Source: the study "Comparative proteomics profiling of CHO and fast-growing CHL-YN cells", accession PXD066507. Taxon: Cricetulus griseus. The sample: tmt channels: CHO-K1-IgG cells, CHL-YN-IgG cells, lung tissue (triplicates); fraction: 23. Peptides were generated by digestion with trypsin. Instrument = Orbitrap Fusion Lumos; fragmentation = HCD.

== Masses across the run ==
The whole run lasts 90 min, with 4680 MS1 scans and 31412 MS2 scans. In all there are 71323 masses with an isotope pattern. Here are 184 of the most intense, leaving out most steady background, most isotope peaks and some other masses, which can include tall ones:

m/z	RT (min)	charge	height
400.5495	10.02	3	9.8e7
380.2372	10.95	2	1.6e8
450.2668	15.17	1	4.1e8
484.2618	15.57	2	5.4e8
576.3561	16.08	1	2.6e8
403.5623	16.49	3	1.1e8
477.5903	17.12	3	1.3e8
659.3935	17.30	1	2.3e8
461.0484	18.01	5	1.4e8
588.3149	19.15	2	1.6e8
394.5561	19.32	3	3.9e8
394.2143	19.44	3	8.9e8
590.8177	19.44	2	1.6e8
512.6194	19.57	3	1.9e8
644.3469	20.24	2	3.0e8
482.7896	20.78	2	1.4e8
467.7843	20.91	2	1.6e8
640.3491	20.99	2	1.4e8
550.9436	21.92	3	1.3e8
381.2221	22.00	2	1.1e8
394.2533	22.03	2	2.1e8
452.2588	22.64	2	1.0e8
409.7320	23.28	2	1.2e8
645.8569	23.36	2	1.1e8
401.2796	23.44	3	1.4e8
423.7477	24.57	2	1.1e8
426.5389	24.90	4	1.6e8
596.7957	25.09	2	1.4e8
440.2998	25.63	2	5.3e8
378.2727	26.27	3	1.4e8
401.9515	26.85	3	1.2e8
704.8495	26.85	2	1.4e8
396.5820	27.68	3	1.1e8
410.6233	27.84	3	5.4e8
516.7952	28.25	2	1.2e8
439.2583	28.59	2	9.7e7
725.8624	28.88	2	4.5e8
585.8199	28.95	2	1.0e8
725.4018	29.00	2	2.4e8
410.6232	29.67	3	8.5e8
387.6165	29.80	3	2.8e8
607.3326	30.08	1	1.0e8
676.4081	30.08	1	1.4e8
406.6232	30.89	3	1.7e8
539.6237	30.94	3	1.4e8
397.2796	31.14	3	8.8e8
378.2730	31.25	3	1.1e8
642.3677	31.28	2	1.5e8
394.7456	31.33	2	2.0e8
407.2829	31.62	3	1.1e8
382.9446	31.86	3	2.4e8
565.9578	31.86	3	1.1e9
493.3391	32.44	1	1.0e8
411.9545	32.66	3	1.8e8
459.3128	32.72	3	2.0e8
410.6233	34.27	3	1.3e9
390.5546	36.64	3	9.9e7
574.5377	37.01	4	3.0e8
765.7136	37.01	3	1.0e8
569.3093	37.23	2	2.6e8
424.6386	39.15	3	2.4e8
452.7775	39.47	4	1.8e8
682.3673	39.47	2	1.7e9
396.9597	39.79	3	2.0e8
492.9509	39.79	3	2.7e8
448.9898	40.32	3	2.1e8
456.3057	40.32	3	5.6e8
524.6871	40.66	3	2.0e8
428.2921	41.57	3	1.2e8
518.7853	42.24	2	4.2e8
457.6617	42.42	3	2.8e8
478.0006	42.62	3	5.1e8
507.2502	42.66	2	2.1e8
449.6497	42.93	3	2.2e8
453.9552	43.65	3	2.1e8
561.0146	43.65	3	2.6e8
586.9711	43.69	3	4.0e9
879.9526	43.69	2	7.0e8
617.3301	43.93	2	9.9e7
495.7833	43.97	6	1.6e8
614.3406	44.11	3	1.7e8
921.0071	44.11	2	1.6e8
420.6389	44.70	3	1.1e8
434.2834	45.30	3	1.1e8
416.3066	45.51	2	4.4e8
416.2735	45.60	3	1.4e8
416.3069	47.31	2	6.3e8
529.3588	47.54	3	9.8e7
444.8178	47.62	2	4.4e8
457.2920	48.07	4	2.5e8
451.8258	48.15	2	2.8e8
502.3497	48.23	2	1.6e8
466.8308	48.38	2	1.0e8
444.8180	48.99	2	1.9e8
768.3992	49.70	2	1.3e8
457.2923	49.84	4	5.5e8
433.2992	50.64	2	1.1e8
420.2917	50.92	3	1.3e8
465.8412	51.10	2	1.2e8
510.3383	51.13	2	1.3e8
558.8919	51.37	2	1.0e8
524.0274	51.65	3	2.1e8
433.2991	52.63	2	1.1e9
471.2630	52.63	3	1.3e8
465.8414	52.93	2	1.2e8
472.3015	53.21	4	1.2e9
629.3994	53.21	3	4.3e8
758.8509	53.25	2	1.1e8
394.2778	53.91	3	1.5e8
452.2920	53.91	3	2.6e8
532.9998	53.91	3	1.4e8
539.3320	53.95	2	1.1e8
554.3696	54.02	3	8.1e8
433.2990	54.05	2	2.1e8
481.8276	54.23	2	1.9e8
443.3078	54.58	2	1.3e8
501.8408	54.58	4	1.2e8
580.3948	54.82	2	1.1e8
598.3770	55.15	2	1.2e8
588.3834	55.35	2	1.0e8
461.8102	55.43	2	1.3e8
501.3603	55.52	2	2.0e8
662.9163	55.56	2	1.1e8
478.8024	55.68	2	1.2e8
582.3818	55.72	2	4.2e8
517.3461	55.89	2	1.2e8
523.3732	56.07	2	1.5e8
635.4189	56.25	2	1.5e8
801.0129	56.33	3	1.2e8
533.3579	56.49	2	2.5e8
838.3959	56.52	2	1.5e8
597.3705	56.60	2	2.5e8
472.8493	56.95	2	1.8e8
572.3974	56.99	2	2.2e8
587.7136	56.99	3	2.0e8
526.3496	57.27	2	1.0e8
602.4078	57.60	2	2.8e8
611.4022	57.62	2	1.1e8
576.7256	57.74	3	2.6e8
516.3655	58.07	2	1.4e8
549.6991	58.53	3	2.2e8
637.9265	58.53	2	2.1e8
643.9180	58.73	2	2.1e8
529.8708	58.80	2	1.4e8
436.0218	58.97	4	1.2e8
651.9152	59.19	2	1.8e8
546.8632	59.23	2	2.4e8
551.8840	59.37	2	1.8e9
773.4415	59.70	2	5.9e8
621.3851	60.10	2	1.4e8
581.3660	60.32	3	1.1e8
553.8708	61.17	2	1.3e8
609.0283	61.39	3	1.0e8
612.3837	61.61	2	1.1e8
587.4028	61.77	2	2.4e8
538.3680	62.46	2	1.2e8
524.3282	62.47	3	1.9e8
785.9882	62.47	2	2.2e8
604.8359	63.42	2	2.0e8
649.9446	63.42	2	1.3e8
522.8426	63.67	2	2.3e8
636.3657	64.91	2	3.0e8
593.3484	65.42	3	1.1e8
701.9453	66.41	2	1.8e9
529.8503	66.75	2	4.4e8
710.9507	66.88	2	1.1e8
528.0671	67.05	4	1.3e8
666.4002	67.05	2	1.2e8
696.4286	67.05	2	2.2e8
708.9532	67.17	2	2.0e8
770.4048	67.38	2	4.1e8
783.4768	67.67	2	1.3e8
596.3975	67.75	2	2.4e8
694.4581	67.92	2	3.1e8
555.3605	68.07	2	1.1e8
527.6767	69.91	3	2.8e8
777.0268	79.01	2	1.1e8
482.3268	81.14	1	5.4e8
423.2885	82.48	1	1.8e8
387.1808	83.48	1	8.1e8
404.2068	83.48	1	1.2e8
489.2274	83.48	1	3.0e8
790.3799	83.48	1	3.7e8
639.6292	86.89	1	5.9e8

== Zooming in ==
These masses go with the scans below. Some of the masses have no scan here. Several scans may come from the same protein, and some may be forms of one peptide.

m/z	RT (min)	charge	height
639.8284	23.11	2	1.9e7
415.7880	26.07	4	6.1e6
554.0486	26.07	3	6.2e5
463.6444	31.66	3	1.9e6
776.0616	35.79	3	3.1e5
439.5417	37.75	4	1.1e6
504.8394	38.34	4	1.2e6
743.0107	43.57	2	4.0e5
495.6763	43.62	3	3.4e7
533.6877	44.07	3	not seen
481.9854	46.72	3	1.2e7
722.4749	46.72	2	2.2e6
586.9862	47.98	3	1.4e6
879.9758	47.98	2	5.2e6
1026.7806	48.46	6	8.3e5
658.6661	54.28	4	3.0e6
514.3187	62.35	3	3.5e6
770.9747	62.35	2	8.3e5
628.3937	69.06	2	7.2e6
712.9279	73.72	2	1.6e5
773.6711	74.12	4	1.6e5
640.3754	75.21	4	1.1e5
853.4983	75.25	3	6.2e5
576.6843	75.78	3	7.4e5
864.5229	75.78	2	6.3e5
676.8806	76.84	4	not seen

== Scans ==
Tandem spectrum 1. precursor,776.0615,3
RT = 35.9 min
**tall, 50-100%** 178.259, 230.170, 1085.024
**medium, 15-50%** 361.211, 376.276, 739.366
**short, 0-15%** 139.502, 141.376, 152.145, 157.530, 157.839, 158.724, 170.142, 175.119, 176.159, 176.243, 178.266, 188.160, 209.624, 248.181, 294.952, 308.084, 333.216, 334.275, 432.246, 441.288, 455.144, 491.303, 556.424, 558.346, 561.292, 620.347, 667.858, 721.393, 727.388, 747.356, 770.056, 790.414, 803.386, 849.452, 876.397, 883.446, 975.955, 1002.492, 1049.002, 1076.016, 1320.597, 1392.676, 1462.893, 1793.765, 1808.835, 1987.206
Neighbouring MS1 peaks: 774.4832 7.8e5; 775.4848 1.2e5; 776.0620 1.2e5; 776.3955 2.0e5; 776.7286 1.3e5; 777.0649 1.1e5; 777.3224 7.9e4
Leading candidate: [TMT6plex]-MAEGEEK[TMT6plex]EDQTEDK[TMT6plex]
Probability correct: 99%
Also possible: -
Peak assignments: 376.276: y1 | 491.303: y2 | 620.347: y3 | 721.393: y4 | 849.452: y5 | 790.414: y9^2 | 883.446: y11^2 | 361.211: b1 | 432.246: b2 | 561.292: b3 | 747.356: b5 | 876.397: b6 | 739.366: b9^2 | 975.955: b13^2 | 333.216: a1 | 770.056: precursor-H2O^3 | 230.170: intact tag

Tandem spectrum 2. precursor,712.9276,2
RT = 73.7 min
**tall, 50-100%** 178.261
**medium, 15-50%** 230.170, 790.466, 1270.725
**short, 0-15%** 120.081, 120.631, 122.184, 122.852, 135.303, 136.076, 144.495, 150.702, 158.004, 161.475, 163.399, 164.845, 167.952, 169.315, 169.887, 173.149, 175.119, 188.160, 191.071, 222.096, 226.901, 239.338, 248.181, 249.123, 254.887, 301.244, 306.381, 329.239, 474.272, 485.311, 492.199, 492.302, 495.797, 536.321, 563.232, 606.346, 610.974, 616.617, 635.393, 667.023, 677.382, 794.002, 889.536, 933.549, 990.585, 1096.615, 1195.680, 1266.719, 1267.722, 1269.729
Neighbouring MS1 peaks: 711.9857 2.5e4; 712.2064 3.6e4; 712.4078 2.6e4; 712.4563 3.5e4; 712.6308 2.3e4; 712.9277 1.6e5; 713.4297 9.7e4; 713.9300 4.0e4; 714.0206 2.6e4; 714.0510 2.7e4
Leading candidate: [TMT6plex]-VYNALVTFIR
Probability correct: 99%
Also possible: -
Peak assignments: 175.119: y1 | 536.321: y4 | 635.393: y5 | 933.549: y8 | 1096.615: y9 | 329.239: b1 | 492.302: b2 | 606.346: b3 | 677.382: b4 | 790.466: b5 | 889.536: b6 | 990.585: b7 | 301.244: a1 | 120.081: imm(F) | 136.076: imm(Y) | 230.170: intact tag

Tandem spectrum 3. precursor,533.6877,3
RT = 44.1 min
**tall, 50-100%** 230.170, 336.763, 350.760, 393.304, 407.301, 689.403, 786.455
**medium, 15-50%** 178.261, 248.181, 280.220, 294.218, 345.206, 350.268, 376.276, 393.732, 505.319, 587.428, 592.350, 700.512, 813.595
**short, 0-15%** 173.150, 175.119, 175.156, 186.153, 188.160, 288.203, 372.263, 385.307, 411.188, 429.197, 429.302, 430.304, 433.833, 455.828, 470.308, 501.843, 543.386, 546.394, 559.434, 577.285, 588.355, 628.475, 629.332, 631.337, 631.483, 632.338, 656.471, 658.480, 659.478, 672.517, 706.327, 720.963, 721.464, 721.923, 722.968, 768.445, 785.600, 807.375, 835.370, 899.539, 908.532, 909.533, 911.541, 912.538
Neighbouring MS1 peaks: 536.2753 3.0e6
Leading candidate: [TMT6plex]-K[TMT6plex]LLPPSEK[TMT6plex]
Probability correct: 99%
Also possible: -
Peak assignments: 376.276: y1 | 505.319: y2 | 592.350: y3 | 689.403: y4 | 345.206: y4^2 | 786.455: y5 | 393.732: y5^2 | 899.539: y6 | 587.428: b1 | 294.218: b1^2 | 700.512: b2 | 350.760: b2^2 | 813.595: b3 | 407.301: b3^2 | 455.828: b4^2 | 768.445: y5-H2O | 559.434: a1 | 672.517: a2 | 785.600: a3 | 411.188: internal PPSE | 230.170: intact tag

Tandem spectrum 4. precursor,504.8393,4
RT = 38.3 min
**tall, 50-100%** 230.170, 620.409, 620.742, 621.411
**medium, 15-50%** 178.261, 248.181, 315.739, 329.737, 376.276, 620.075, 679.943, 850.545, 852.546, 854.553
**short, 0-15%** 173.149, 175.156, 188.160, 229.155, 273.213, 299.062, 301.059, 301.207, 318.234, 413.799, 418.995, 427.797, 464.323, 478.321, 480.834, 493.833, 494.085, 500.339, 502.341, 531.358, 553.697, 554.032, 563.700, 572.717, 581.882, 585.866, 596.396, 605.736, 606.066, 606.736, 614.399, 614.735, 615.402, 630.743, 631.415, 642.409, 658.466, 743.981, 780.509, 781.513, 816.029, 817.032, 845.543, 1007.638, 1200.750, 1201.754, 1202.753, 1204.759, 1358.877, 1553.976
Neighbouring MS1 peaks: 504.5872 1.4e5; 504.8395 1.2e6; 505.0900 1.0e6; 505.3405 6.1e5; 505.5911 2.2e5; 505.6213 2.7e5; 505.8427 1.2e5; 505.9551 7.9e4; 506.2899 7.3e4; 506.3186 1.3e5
Leading candidate: [TMT6plex]-AK[TMT6plex]PVTTNLK[TMT6plex]K[TMT6plex]
Probability correct: 99%
Also possible: -
Peak assignments: 376.276: y1 | 480.834: y4^2 | 531.358: y5^2 | 581.882: y6^2 | 631.415: y7^2 | 1358.877: y8 | 679.943: y8^2 | 572.717: y9^3 | 301.207: b1 | 658.466: b2 | 329.737: b2^2 | 427.797: b4^2 | 478.321: b5^2 | 585.866: b7^2 | 642.409: b8^2 | 273.213: a1 | 500.339: precursor-H2O^4 | 230.170: intact tag

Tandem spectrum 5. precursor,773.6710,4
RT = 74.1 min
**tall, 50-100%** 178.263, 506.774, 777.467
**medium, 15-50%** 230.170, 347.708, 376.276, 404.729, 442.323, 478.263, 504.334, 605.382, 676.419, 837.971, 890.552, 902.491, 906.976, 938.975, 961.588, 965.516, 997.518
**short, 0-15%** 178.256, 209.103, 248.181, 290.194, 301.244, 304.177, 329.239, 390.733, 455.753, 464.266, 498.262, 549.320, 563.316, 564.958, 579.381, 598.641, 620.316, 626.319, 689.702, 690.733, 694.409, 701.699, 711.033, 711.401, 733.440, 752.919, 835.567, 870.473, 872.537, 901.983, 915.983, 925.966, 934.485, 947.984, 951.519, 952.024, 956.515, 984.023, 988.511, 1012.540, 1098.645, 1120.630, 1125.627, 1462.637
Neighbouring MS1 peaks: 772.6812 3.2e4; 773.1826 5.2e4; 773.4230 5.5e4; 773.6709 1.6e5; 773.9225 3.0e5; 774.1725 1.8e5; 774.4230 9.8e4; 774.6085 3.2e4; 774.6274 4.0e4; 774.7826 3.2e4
Leading candidate: no confident match

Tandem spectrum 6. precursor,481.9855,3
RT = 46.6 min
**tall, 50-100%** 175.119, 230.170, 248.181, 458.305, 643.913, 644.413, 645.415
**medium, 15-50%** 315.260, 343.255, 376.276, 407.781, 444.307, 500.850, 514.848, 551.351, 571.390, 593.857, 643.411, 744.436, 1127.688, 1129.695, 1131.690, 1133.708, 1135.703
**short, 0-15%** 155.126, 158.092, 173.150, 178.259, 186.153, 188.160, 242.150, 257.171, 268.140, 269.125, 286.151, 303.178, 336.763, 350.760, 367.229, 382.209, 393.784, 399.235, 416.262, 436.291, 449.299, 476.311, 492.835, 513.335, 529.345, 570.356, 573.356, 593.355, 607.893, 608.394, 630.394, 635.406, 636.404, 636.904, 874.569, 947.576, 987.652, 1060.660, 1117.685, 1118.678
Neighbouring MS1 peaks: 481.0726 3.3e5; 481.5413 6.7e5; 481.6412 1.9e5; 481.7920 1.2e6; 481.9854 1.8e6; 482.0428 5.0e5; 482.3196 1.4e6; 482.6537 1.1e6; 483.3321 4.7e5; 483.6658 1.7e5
Leading candidate: [TMT6plex]-IK[TMT6plex]NTILQR
Probability correct: 99%
Also possible: -
Peak assignments: 175.119: y1 | 303.178: y2 | 416.262: y3 | 529.345: y4 | 630.394: y5 | 744.436: y6 | 551.351: y7^2 | 343.255: b1 | 350.760: b2^2 | 407.781: b3^2 | 458.305: b4^2 | 514.848: b5^2 | 571.390: b6^2 | 158.092: y1-NH3 | 286.151: y2-NH3 | 399.235: y3-NH3 | 449.299: b4-H2O^2 | 315.260: a1 | 476.311: precursor-NH3^3 | 573.356: internal K[TMT6plex]NT | 230.170: intact tag

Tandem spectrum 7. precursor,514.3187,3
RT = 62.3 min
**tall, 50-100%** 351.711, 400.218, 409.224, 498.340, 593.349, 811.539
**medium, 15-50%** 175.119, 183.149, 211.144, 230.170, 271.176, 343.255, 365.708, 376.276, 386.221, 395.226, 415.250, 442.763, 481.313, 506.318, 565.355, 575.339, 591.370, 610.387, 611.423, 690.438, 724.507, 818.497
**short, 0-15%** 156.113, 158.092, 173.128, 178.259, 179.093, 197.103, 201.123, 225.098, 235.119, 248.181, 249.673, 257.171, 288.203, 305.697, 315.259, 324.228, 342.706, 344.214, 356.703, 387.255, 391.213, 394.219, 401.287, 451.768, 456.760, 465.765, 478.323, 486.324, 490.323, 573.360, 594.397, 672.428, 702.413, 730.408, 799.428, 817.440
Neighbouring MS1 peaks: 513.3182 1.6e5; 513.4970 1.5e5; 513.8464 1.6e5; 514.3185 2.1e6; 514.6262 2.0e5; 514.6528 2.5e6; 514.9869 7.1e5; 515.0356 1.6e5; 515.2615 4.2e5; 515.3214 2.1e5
Leading candidate: [TMT6plex]-IYSHSLLPIIR
Probability correct: 99%
Also possible: -
Peak assignments: 175.119: y1 | 288.203: y2 | 401.287: y3 | 498.340: y4 | 249.673: y4^2 | 611.423: y5 | 724.507: y6 | 811.539: y7 | 343.255: b1 | 506.318: b2 | 593.349: b3 | 730.408: b4 | 365.708: b4^2 | 817.440: b5 | 409.224: b5^2 | 465.765: b6^2 | 158.092: y1-NH3 | 271.176: y2-NH3 | 481.313: y4-NH3 | 594.397: y5-NH3 | 575.339: b3-H2O | 356.703: b4-H2O^2 | 799.428: b5-H2O | 400.218: b5-H2O^2 | 456.760: b6-H2O^2 | 315.259: a1 | 478.323: a2 | 565.355: a3 | 702.413: a4 | 173.128: internal SL-CO | 183.149: internal LP-CO | 197.103: internal SH-CO | 201.123: internal SL | 211.144: internal LP | 225.098: internal SH | 324.228: internal LLP | 230.170: intact tag

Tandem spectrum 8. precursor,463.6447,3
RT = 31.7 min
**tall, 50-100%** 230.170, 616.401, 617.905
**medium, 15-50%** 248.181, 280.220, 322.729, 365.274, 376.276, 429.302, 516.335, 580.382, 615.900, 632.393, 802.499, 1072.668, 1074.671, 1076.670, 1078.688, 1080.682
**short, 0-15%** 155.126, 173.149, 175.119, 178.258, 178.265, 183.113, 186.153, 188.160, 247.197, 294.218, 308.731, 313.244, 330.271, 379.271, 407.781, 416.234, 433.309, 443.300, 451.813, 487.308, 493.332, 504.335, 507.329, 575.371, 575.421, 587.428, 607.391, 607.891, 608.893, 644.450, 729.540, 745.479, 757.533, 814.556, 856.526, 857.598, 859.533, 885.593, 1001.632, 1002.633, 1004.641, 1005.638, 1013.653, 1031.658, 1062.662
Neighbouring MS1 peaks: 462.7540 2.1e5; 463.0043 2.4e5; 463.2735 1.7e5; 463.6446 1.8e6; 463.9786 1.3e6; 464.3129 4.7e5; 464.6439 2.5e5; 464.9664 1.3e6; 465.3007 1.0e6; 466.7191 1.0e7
Leading candidate: [TMT6plex]-K[TMT6plex]GLGAQK[TMT6plex]
Probability correct: 99%
Also possible: -
Peak assignments: 376.276: y1 | 504.335: y2 | 575.371: y3 | 632.393: y4 | 745.479: y5 | 802.499: y6 | 587.428: b1 | 294.218: b1^2 | 644.450: b2 | 322.729: b2^2 | 757.533: b3 | 379.271: b3^2 | 814.556: b4 | 407.781: b4^2 | 885.593: b5 | 443.300: b5^2 | 1013.653: b6 | 507.329: b6^2 | 487.308: y2-NH3 | 729.540: a3 | 857.598: a5 | 230.170: intact tag

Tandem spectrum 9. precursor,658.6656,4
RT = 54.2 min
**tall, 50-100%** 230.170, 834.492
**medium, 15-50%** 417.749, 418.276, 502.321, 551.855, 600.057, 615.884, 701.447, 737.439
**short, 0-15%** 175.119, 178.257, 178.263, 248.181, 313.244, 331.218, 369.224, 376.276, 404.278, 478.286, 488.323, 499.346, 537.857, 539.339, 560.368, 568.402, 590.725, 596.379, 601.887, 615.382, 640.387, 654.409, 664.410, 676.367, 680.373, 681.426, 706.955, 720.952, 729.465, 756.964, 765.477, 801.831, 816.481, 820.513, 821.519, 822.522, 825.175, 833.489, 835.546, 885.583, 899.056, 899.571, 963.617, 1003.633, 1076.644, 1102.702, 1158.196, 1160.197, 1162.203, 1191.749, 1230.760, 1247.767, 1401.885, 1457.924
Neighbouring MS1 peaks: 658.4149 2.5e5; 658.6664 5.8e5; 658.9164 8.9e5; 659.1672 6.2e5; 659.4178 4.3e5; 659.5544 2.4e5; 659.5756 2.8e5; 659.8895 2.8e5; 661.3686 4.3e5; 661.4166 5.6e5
Leading candidate: [TMT6plex]-TFK[TMT6plex]PAVQPLK[TMT6plex]PPTYK[TMT6plex]
Probability correct: 99%
Also possible: -
Peak assignments: 376.276: y1 | 539.339: y2 | 640.387: y3 | 737.439: y4 | 369.224: y4^2 | 834.492: y5 | 417.749: y5^2 | 1191.749: y6 | 596.379: y6^2 | 1401.885: y8 | 701.447: y8^2 | 765.477: y9^2 | 899.056: y12^2 | 331.218: b1 | 478.286: b2 | 835.546: b3 | 418.276: b3^2 | 1003.633: b5 | 502.321: b5^2 | 1102.702: b6 | 551.855: b6^2 | 1230.760: b7 | 615.884: b7^2 | 664.410: b8^2 | 720.952: b9^2 | 600.057: b10^3 | 816.481: y5-H2O | 756.964: y9-NH3^2 | 654.409: precursor-NH3^4 | 568.402: internal PLK[TMT6plex] | 230.170: intact tag

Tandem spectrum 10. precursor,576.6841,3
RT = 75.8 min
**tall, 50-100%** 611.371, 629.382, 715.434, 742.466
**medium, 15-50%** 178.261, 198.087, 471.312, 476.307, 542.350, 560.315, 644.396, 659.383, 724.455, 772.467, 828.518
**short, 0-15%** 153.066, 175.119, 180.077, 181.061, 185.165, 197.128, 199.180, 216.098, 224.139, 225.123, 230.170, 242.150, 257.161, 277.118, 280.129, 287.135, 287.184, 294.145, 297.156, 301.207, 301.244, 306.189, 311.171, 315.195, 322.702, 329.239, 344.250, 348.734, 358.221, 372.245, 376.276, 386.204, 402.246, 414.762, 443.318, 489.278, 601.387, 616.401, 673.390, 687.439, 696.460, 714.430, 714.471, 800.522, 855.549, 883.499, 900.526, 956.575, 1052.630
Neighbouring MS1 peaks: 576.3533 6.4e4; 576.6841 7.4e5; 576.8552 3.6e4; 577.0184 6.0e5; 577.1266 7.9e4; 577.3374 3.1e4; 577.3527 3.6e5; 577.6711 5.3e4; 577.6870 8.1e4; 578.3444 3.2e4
Leading candidate: [TMT6plex]-VFPAALQLVASGAVR
Probability correct: 99%
Also possible: -
Peak assignments: 175.119: y1 | 402.246: y4 | 489.278: y5 | 560.315: y6 | 659.383: y7 | 772.467: y8 | 900.526: y9 | 329.239: b1 | 476.307: b2 | 644.396: b4 | 715.434: b5 | 828.518: b6 | 956.575: b7 | 257.161: y2-NH3 | 883.499: y9-NH3 | 1052.630: b8-NH3 | 301.244: a1 | 616.401: a4 | 687.439: a5 | 800.522: a6 | 198.087: internal ASG-H2O | 216.098: internal ASG | 287.135: internal ASGA | 230.170: intact tag

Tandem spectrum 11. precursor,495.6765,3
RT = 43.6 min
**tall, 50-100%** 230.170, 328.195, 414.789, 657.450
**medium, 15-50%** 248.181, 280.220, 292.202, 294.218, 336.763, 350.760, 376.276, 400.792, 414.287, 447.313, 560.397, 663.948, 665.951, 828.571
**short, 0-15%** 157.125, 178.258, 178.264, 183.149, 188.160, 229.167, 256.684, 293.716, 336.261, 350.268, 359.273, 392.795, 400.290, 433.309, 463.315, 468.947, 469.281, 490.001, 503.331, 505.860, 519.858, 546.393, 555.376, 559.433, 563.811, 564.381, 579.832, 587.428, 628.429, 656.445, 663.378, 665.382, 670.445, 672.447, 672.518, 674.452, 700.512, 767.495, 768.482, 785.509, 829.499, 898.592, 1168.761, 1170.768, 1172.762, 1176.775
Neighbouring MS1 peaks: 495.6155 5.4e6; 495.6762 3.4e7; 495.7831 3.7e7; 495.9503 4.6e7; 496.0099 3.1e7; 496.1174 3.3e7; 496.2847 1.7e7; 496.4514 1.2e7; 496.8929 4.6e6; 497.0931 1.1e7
Leading candidate: [TMT6plex]-K[TMT6plex]IQPLAK[TMT6plex]
Probability correct: 99%
Also possible: -
Peak assignments: 376.276: y1 | 447.313: y2 | 560.397: y3 | 657.450: y4 | 785.509: y5 | 898.592: y6 | 587.428: b1 | 294.218: b1^2 | 700.512: b2 | 350.760: b2^2 | 828.571: b3 | 414.789: b3^2 | 463.315: b4^2 | 519.858: b5^2 | 555.376: b6^2 | 768.482: y5-NH3 | 559.433: a1 | 672.518: a2 | 490.001: precursor-NH3^3 | 230.170: intact tag

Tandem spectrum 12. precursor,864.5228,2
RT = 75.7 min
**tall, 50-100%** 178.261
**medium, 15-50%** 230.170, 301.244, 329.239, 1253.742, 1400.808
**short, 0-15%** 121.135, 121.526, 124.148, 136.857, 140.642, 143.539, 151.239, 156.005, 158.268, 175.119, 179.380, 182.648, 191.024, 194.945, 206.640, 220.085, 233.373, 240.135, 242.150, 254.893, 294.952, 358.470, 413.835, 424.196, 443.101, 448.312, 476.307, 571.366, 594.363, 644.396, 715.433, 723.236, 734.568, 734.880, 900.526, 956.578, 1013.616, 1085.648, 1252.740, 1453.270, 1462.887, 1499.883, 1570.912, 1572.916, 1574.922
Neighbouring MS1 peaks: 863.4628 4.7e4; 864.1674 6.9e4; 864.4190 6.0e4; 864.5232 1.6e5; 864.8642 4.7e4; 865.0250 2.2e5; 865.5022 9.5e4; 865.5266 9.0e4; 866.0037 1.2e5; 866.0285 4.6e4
Same neutral mass as scan 10, in a different charge state and at about the same time. The peaks in common include scan 10's b1, b2, b4, b5, b7, y1 and y9.
Leading candidate: [TMT6plex]-VFPAALQLVASGAVR
Probability correct: 99%
Also possible: -
Peak assignments: 175.119: y1 | 900.526: y9 | 1013.616: y10 | 1252.740: y13 | 329.239: b1 | 476.307: b2 | 644.396: b4 | 715.433: b5 | 956.578: b7 | 301.244: a1 | 448.312: a2 | 240.135: internal PAA | 594.363: internal PAALQL | 230.170: intact tag

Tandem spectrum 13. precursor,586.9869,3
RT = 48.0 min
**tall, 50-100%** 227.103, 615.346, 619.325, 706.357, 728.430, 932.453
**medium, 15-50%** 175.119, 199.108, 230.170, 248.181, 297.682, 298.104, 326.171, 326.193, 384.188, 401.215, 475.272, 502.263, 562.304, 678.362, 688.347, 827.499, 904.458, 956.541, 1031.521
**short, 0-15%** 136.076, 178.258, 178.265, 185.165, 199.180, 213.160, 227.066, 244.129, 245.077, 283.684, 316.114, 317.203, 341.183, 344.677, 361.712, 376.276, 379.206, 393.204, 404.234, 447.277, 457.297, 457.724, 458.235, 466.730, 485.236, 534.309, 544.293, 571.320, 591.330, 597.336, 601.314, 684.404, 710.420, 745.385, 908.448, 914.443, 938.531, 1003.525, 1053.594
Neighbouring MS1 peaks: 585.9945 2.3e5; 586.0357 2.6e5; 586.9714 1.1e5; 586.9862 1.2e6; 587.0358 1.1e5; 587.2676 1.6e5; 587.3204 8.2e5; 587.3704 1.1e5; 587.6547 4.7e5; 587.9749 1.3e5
Leading candidate: [TMT6plex]-SSASGSPEVILTPER
Probability correct: 99%
Also possible: -
Peak assignments: 175.119: y1 | 401.215: y3 | 502.263: y4 | 615.346: y5 | 728.430: y6 | 827.499: y7 | 956.541: y8 | 1053.594: y9 | 678.362: y13^2 | 317.203: b1 | 404.234: b2 | 475.272: b3 | 562.304: b4 | 619.325: b5 | 706.357: b6 | 932.453: b8 | 1031.521: b9 | 384.188: y3-NH3 | 485.236: y4-NH3 | 597.336: y5-H2O | 710.420: y6-H2O | 938.531: y8-H2O | 544.293: b4-H2O | 601.314: b5-H2O | 688.347: b6-H2O | 914.443: b8-H2O | 447.277: a3 | 534.309: a4 | 591.330: a5 | 904.458: a8 | 1003.525: a9 | 185.165: internal VI-CO | 199.108: internal TP | 213.160: internal VI | 227.103: internal PE | 326.171: internal PEV | 230.170: intact tag

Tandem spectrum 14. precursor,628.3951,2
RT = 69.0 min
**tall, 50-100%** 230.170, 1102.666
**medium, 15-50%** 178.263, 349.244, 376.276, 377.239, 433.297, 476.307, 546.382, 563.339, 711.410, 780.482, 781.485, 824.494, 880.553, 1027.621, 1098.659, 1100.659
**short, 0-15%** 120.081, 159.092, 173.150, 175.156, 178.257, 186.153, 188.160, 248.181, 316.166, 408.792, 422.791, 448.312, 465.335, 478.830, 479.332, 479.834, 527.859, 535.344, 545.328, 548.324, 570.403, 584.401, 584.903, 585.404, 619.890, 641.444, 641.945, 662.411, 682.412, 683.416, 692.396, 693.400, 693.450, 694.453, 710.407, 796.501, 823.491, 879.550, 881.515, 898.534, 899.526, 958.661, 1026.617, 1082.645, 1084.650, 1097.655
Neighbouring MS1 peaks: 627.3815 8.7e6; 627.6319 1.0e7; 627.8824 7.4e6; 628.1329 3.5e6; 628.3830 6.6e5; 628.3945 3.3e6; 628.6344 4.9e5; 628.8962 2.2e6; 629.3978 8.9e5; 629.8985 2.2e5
Leading candidate: [TMT6plex]-FVSFLGK[TMT6plex]
Probability correct: 99%
Also possible: -
Peak assignments: 376.276: y1 | 433.297: y2 | 546.382: y3 | 693.450: y4 | 780.482: y5 | 879.550: y6 | 377.239: b1 | 476.307: b2 | 563.339: b3 | 710.407: b4 | 823.491: b5 | 545.328: b3-H2O | 692.396: b4-H2O | 349.244: a1 | 448.312: a2 | 535.344: a3 | 682.412: a4 | 120.081: imm(F) | 230.170: intact tag

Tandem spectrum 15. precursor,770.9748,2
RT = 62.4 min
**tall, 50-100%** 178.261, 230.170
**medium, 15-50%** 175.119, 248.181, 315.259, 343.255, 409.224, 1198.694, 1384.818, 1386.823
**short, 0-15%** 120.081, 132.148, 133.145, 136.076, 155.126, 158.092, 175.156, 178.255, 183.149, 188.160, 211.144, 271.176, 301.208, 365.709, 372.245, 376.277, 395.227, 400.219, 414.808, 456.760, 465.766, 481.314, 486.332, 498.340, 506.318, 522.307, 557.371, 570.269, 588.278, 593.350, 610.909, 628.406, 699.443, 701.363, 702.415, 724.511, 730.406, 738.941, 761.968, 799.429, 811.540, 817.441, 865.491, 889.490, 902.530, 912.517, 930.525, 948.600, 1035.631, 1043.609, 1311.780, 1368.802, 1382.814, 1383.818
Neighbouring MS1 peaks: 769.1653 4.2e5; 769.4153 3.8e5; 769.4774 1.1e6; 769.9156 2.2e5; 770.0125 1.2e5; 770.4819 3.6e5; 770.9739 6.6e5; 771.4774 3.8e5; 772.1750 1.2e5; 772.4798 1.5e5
Same neutral mass as scan 7, in a different charge state and at about the same time. Recurring here: that scan's b4, b5, b5^2, b6^2, y1, y4, y6 and y7.
Leading candidate: [TMT6plex]-IYSHSLLPIIR
Probability correct: 99%
Also possible: -
Peak assignments: 175.119: y1 | 498.340: y4 | 724.511: y6 | 811.540: y7 | 948.600: y8 | 1035.631: y9 | 1198.694: y10 | 343.255: b1 | 506.318: b2 | 593.350: b3 | 730.406: b4 | 817.441: b5 | 409.224: b5^2 | 930.525: b6 | 465.766: b6^2 | 1043.609: b7 | 522.307: b7^2 | 158.092: y1-NH3 | 271.176: y2-NH3 | 481.314: y4-NH3 | 799.429: b5-H2O | 400.219: b5-H2O^2 | 912.517: b6-H2O | 456.760: b6-H2O^2 | 315.259: a1 | 702.415: a4 | 902.530: a6 | 761.968: precursor-H2O^2 | 183.149: internal LP-CO | 211.144: internal LP | 136.076: imm(Y) | 230.170: intact tag

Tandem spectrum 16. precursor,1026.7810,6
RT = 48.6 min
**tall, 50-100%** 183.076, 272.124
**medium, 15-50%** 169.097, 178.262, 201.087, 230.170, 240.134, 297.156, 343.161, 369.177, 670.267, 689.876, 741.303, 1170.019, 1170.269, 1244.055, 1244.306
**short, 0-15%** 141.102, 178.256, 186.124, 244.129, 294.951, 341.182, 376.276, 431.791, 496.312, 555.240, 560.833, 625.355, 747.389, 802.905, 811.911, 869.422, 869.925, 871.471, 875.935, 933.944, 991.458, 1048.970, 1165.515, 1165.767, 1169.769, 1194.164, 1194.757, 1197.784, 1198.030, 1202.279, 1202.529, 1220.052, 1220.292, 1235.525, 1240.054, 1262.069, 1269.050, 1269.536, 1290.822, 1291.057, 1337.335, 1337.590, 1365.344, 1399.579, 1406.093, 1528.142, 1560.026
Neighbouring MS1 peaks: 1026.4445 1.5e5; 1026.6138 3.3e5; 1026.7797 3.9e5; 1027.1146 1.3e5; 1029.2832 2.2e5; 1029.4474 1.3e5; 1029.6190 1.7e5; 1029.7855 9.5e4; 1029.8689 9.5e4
Leading candidate: no confident match

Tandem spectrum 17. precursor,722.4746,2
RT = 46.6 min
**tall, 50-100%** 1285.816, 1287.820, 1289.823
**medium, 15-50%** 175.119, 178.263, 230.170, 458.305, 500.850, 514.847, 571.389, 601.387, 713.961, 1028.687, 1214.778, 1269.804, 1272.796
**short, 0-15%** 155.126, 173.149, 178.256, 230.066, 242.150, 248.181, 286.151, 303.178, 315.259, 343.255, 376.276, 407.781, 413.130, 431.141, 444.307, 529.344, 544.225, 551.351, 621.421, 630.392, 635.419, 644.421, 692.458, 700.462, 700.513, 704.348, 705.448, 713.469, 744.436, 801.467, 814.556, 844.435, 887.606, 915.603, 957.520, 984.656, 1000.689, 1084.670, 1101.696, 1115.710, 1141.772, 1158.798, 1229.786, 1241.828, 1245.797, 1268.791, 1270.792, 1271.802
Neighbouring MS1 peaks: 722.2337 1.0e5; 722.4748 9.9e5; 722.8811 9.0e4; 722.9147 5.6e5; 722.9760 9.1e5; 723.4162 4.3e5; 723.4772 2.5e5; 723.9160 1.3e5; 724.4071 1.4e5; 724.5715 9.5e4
The same neutral mass as scan 6, at another charge and at about the same time. The peaks in common include that scan's b5^2, b6^2, y1, y2, y4, y5, y6 and y7^2.
Leading candidate: [TMT6plex]-IK[TMT6plex]NTILQR
Probability correct: 99%
Also possible: -
Peak assignments: 175.119: y1 | 303.178: y2 | 529.344: y4 | 630.392: y5 | 744.436: y6 | 1101.696: y7 | 551.351: y7^2 | 343.255: b1 | 700.513: b2 | 814.556: b3 | 915.603: b4 | 458.305: b4^2 | 1028.687: b5 | 514.847: b5^2 | 1141.772: b6 | 571.389: b6^2 | 635.419: b7^2 | 286.151: y2-NH3 | 1084.670: y7-NH3 | 315.259: a1 | 887.606: a4 | 1000.689: a5 | 713.469: precursor-H2O^2 | 713.961: precursor-NH3^2 | 230.170: intact tag

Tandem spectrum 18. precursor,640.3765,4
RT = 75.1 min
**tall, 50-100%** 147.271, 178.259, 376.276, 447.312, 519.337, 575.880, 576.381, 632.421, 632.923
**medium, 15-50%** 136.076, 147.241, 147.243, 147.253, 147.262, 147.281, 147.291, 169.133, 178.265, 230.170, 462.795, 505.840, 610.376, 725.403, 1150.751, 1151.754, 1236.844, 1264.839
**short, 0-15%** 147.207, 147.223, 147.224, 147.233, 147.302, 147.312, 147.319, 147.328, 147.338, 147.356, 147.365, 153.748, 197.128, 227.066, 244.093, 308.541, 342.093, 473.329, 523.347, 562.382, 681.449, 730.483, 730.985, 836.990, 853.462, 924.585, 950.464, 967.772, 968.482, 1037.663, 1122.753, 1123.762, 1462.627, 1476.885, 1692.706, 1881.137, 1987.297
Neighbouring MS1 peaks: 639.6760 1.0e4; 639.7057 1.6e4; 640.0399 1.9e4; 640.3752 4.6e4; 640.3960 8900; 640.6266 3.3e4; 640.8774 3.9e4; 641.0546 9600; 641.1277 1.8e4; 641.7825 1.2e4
Leading candidate: [TMT6plex]-RPILQSLLLPVMDQDYAK[TMT6plex]
Probability correct: 99%
Also possible: -
Peak assignments: 376.276: y1 | 447.312: y2 | 610.376: y3 | 725.403: y4 | 853.462: y5 | 968.482: y6 | 924.585: b6 | 462.795: b6^2 | 1037.663: b7 | 519.337: b7^2 | 1150.751: b8 | 575.880: b8^2 | 632.421: b9^2 | 730.483: b11^2 | 1122.753: a8 | 136.076: imm(Y) | 230.170: intact tag | 576.381: b8^2 13C | 632.923: b9^2 13C | 730.985: b11^2 13C | 1151.754: b8 13C

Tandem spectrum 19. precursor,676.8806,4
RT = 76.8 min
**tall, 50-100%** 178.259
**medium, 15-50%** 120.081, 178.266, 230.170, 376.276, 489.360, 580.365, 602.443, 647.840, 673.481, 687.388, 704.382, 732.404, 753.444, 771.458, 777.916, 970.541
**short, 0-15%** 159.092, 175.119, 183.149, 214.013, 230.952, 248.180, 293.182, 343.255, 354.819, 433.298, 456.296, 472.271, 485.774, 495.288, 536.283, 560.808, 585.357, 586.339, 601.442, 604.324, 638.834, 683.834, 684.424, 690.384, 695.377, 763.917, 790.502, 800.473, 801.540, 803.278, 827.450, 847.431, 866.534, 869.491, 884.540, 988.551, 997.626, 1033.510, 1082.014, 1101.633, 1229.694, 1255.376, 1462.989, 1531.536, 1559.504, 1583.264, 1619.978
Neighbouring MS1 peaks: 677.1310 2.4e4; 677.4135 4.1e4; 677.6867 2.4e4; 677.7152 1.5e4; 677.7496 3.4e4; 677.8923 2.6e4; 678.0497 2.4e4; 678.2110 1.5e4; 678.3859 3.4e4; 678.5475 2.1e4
Leading candidate: [TMT6plex]-DK[TMT6plex]ETGMSSLFVFNPIFGK[TMT6plex]
Probability correct: 99%
Also possible: -
Peak assignments: 376.276: y1 | 433.298: y2 | 580.365: y3 | 790.502: y5 | 495.288: b5^2 | 560.808: b6^2 | 604.324: b7^2 | 647.840: b8^2 | 704.382: b9^2 | 777.916: b10^2 | 827.450: b11^2 | 638.834: b8-H2O^2 | 695.377: b9-H2O^2 | 120.081: imm(F) | 230.170: intact tag
Likely co-fragmented peptide: [TMT6plex]-LNETISTLQQAILK[TMT6plex] (3+), giving 489.360: y2 | 586.339: b3 | 602.443: y3 | 673.481: y4 | 687.388: b4 | 800.473: b5 | 801.540: y5 | 988.551: b7 | 1101.633: b8 | 1229.694: b9

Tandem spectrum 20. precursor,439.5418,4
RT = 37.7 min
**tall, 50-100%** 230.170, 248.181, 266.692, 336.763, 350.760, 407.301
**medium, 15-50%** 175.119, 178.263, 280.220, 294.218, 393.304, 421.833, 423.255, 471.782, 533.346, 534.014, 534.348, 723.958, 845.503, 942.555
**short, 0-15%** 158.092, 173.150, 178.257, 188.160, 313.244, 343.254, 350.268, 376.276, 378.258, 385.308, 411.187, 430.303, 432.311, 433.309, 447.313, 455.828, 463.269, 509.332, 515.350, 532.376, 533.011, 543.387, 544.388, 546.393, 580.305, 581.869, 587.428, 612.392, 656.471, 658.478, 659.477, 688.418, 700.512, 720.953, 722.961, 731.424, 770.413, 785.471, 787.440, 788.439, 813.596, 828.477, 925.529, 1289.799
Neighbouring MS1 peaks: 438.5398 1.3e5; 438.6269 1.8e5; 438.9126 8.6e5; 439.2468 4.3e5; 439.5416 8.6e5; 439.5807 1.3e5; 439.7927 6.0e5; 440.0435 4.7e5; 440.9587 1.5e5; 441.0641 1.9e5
Against scan 3, the neutral mass is about 156.10 Da heavier. Recurring here: scan 3's b1, b1^2, b2, b2^2, b3, b3^2 and b4^2. Moved by the same mass, divided by the ion's charge: scan 3's y1 to 532.376 (y2 here), y4 to 845.503 (y5 here), y4^2 to 423.255 (y5^2 here), y5 to 942.555 (y6 here), y5^2 to 471.782 (y6^2 here).
Leading candidate: [TMT6plex]-K[TMT6plex]LLPPSEK[TMT6plex]R
Probability correct: 99%
Also possible: -
Peak assignments: 175.119: y1 | 532.376: y2 | 266.692: y2^2 | 845.503: y5 | 423.255: y5^2 | 942.555: y6 | 471.782: y6^2 | 587.428: b1 | 294.218: b1^2 | 700.512: b2 | 350.760: b2^2 | 813.596: b3 | 407.301: b3^2 | 455.828: b4^2 | 612.392: b7^2 | 158.092: y1-NH3 | 515.350: y2-NH3 | 731.424: y4-NH3 | 828.477: y5-NH3 | 925.529: y6-NH3 | 463.269: y6-NH3^2 | 447.313: b4-NH3^2 | 411.187: internal PPSE | 230.170: intact tag

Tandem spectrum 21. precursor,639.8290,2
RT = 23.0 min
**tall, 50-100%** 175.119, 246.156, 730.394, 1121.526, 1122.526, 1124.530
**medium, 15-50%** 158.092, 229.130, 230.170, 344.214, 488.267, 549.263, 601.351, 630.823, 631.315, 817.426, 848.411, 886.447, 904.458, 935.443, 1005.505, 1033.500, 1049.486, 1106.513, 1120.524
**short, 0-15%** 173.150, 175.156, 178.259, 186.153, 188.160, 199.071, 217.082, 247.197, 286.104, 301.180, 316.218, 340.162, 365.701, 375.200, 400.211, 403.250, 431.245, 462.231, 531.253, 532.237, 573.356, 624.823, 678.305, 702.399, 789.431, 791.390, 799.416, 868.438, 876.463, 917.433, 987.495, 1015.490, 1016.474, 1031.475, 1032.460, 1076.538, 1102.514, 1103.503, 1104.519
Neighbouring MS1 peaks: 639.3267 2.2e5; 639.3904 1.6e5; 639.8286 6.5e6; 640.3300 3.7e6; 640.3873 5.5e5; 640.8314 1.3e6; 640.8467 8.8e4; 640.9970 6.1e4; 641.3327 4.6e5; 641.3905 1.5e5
Leading candidate: [TMT6plex]-NSGLESSEAR
Probability correct: 99%
Also possible: -
Peak assignments: 175.119: y1 | 246.156: y2 | 375.200: y3 | 462.231: y4 | 549.263: y5 | 678.305: y6 | 791.390: y7 | 848.411: y8 | 935.443: y9 | 344.214: b1 | 431.245: b2 | 488.267: b3 | 601.351: b4 | 730.394: b5 | 817.426: b6 | 904.458: b7 | 1033.500: b8 | 158.092: y1-NH3 | 229.130: y2-NH3 | 531.253: y5-H2O | 532.237: y5-NH3 | 917.433: y9-H2O | 799.416: b6-H2O | 886.447: b7-H2O | 1015.490: b8-H2O | 1016.474: b8-NH3 | 316.218: a1 | 403.250: a2 | 573.356: a4 | 702.399: a5 | 789.431: a6 | 876.463: a7 | 1005.505: a8 | 630.823: precursor-H2O^2 | 631.315: precursor-NH3^2 | 199.071: internal ES-H2O | 217.082: internal ES | 230.170: intact tag

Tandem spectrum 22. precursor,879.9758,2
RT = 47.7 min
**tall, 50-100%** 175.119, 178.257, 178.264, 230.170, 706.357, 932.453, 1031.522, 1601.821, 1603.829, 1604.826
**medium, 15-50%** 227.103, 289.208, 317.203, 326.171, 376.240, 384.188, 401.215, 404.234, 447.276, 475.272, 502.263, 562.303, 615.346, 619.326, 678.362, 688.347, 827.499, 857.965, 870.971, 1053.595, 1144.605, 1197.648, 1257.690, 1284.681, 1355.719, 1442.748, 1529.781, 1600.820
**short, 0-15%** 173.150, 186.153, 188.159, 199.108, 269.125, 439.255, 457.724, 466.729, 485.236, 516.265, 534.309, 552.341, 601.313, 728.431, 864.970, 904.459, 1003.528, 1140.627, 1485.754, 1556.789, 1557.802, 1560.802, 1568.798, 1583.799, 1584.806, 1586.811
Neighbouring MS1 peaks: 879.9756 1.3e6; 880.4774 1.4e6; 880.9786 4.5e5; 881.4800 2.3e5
Same neutral mass as scan 13, in a different charge state and at about the same time. Shared peaks include scan 13's y1, y3, y4, y5, y6, y7, y9 and y13^2.
Leading candidate: [TMT6plex]-SSASGSPEVILTPER
Probability correct: 99%
Also possible: -
Peak assignments: 175.119: y1 | 401.215: y3 | 502.263: y4 | 615.346: y5 | 728.431: y6 | 827.499: y7 | 1053.595: y9 | 1140.627: y10 | 1197.648: y11 | 1284.681: y12 | 1355.719: y13 | 678.362: y13^2 | 1442.748: y14 | 317.203: b1 | 404.234: b2 | 475.272: b3 | 562.303: b4 | 619.326: b5 | 706.357: b6 | 932.453: b8 | 1031.522: b9 | 1144.605: b10 | 1257.690: b11 | 384.188: y3-NH3 | 485.236: y4-NH3 | 601.313: b5-H2O | 688.347: b6-H2O | 289.208: a1 | 376.240: a2 | 447.276: a3 | 534.309: a4 | 904.459: a8 | 1003.528: a9 | 870.971: precursor-H2O^2 | 199.108: internal TP | 227.103: internal PE | 326.171: internal PEV | 439.255: internal PEVI | 552.341: internal PEVIL | 230.170: intact tag

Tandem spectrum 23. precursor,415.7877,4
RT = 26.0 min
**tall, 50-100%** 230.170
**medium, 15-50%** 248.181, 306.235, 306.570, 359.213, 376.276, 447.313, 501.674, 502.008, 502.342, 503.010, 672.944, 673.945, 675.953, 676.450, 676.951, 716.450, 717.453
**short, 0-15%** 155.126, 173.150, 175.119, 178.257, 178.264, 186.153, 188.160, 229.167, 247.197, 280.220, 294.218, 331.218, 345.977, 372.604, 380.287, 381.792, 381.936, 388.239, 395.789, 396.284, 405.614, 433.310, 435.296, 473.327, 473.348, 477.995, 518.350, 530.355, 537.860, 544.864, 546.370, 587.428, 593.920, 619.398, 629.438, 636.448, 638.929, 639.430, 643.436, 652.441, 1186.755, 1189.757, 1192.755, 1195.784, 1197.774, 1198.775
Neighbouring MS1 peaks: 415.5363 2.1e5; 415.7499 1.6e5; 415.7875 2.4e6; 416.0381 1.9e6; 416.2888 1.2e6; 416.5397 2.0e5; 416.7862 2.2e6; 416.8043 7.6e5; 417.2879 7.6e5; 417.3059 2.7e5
Leading candidate: [TMT6plex]-K[TMT6plex]K[TMT6plex]PTAAK[TMT6plex]
Probability correct: 90%
Also possible: -
Peak assignments: 376.276: y1 | 447.313: y2 | 518.350: y3 | 619.398: y4 | 716.450: y5 | 587.428: b1 | 294.218: b1^2 | 230.170: intact tag

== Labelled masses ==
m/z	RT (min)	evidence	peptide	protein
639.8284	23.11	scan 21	[TMT6plex]-NSGLESSEAR	Arfgap2
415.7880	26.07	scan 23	[TMT6plex]-K[TMT6plex]K[TMT6plex]PTAAK[TMT6plex]	Arfgap2
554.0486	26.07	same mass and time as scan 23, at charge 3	[TMT6plex]-K[TMT6plex]K[TMT6plex]PTAAK[TMT6plex]	Arfgap2
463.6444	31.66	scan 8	[TMT6plex]-K[TMT6plex]GLGAQK[TMT6plex]	Arfgap2
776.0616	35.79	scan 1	[TMT6plex]-MAEGEEK[TMT6plex]EDQTEDK[TMT6plex]	Tgfb1i1
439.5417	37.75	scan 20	[TMT6plex]-K[TMT6plex]LLPPSEK[TMT6plex]R	Hnrnpul2
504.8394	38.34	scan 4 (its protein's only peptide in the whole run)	[TMT6plex]-AK[TMT6plex]PVTTNLK[TMT6plex]K[TMT6plex]	Rbis (rests on one peptide)
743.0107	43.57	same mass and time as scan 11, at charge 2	[TMT6plex]-K[TMT6plex]IQPLAK[TMT6plex]	Gart
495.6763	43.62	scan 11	[TMT6plex]-K[TMT6plex]IQPLAK[TMT6plex]	Gart
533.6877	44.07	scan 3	[TMT6plex]-K[TMT6plex]LLPPSEK[TMT6plex]	Hnrnpul2
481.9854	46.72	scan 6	[TMT6plex]-IK[TMT6plex]NTILQR	Gart
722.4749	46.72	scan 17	[TMT6plex]-IK[TMT6plex]NTILQR	Gart
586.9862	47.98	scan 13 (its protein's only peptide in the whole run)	[TMT6plex]-SSASGSPEVILTPER	D2hgdh (rests on one peptide)
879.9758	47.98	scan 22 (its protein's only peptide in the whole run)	[TMT6plex]-SSASGSPEVILTPER	D2hgdh (rests on one peptide)
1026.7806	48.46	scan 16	not assigned	-
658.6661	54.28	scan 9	[TMT6plex]-TFK[TMT6plex]PAVQPLK[TMT6plex]PPTYK[TMT6plex]	Mrps22
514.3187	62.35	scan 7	[TMT6plex]-IYSHSLLPIIR	Gart
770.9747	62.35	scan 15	[TMT6plex]-IYSHSLLPIIR	Gart
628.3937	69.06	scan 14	[TMT6plex]-FVSFLGK[TMT6plex]	Kpna2
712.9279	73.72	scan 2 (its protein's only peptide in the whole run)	[TMT6plex]-VYNALVTFIR	Threonine--tRNA ligase, mitochondrial (A0A061IL86) (rests on one peptide)
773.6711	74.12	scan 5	not assigned	-
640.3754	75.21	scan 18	[TMT6plex]-RPILQSLLLPVMDQDYAK[TMT6plex]	ER membrane protein complex subunit 1 (A0A9J7FF31)
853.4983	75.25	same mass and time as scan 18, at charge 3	[TMT6plex]-RPILQSLLLPVMDQDYAK[TMT6plex]	ER membrane protein complex subunit 1 (A0A9J7FF31)
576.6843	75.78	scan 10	[TMT6plex]-VFPAALQLVASGAVR	Gart
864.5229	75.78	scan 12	[TMT6plex]-VFPAALQLVASGAVR	Gart
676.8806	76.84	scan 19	[TMT6plex]-DK[TMT6plex]ETGMSSLFVFNPIFGK[TMT6plex]	ER membrane protein complex subunit 1 (A0A9J7FF31)

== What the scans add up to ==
- Scans 3 and 20: 2 peptides of Heterogeneous nuclear ribonucleoprotein U-like protein 2 (Hnrnpul2, A0A8C2MC73). These scans cover residues 629-637 of its 745 residues.
- Scans 6, 7, 10, 11, 12, 15 and 17: 4 peptides of Trifunctional purine biosynthetic protein adenosine-3 (Gart, G3GT56). These scans cover residues 250-257, 453-459, 661-671 and 983-997 of its 1010 residues.
- Scans 8, 21 and 23: 3 peptides of ADP-ribosylation factor GTPase-activating protein 2 (Arfgap2, A0A8C2QFT1). These scans cover residues 229-235, 242-248 and 426-435 of its 534 residues.
- Scans 18 and 19: 2 peptides of ER membrane protein complex subunit 1 (LOC100764102, A0A9J7FF31). These scans cover residues 605-622 and 633-650 of its 1005 residues.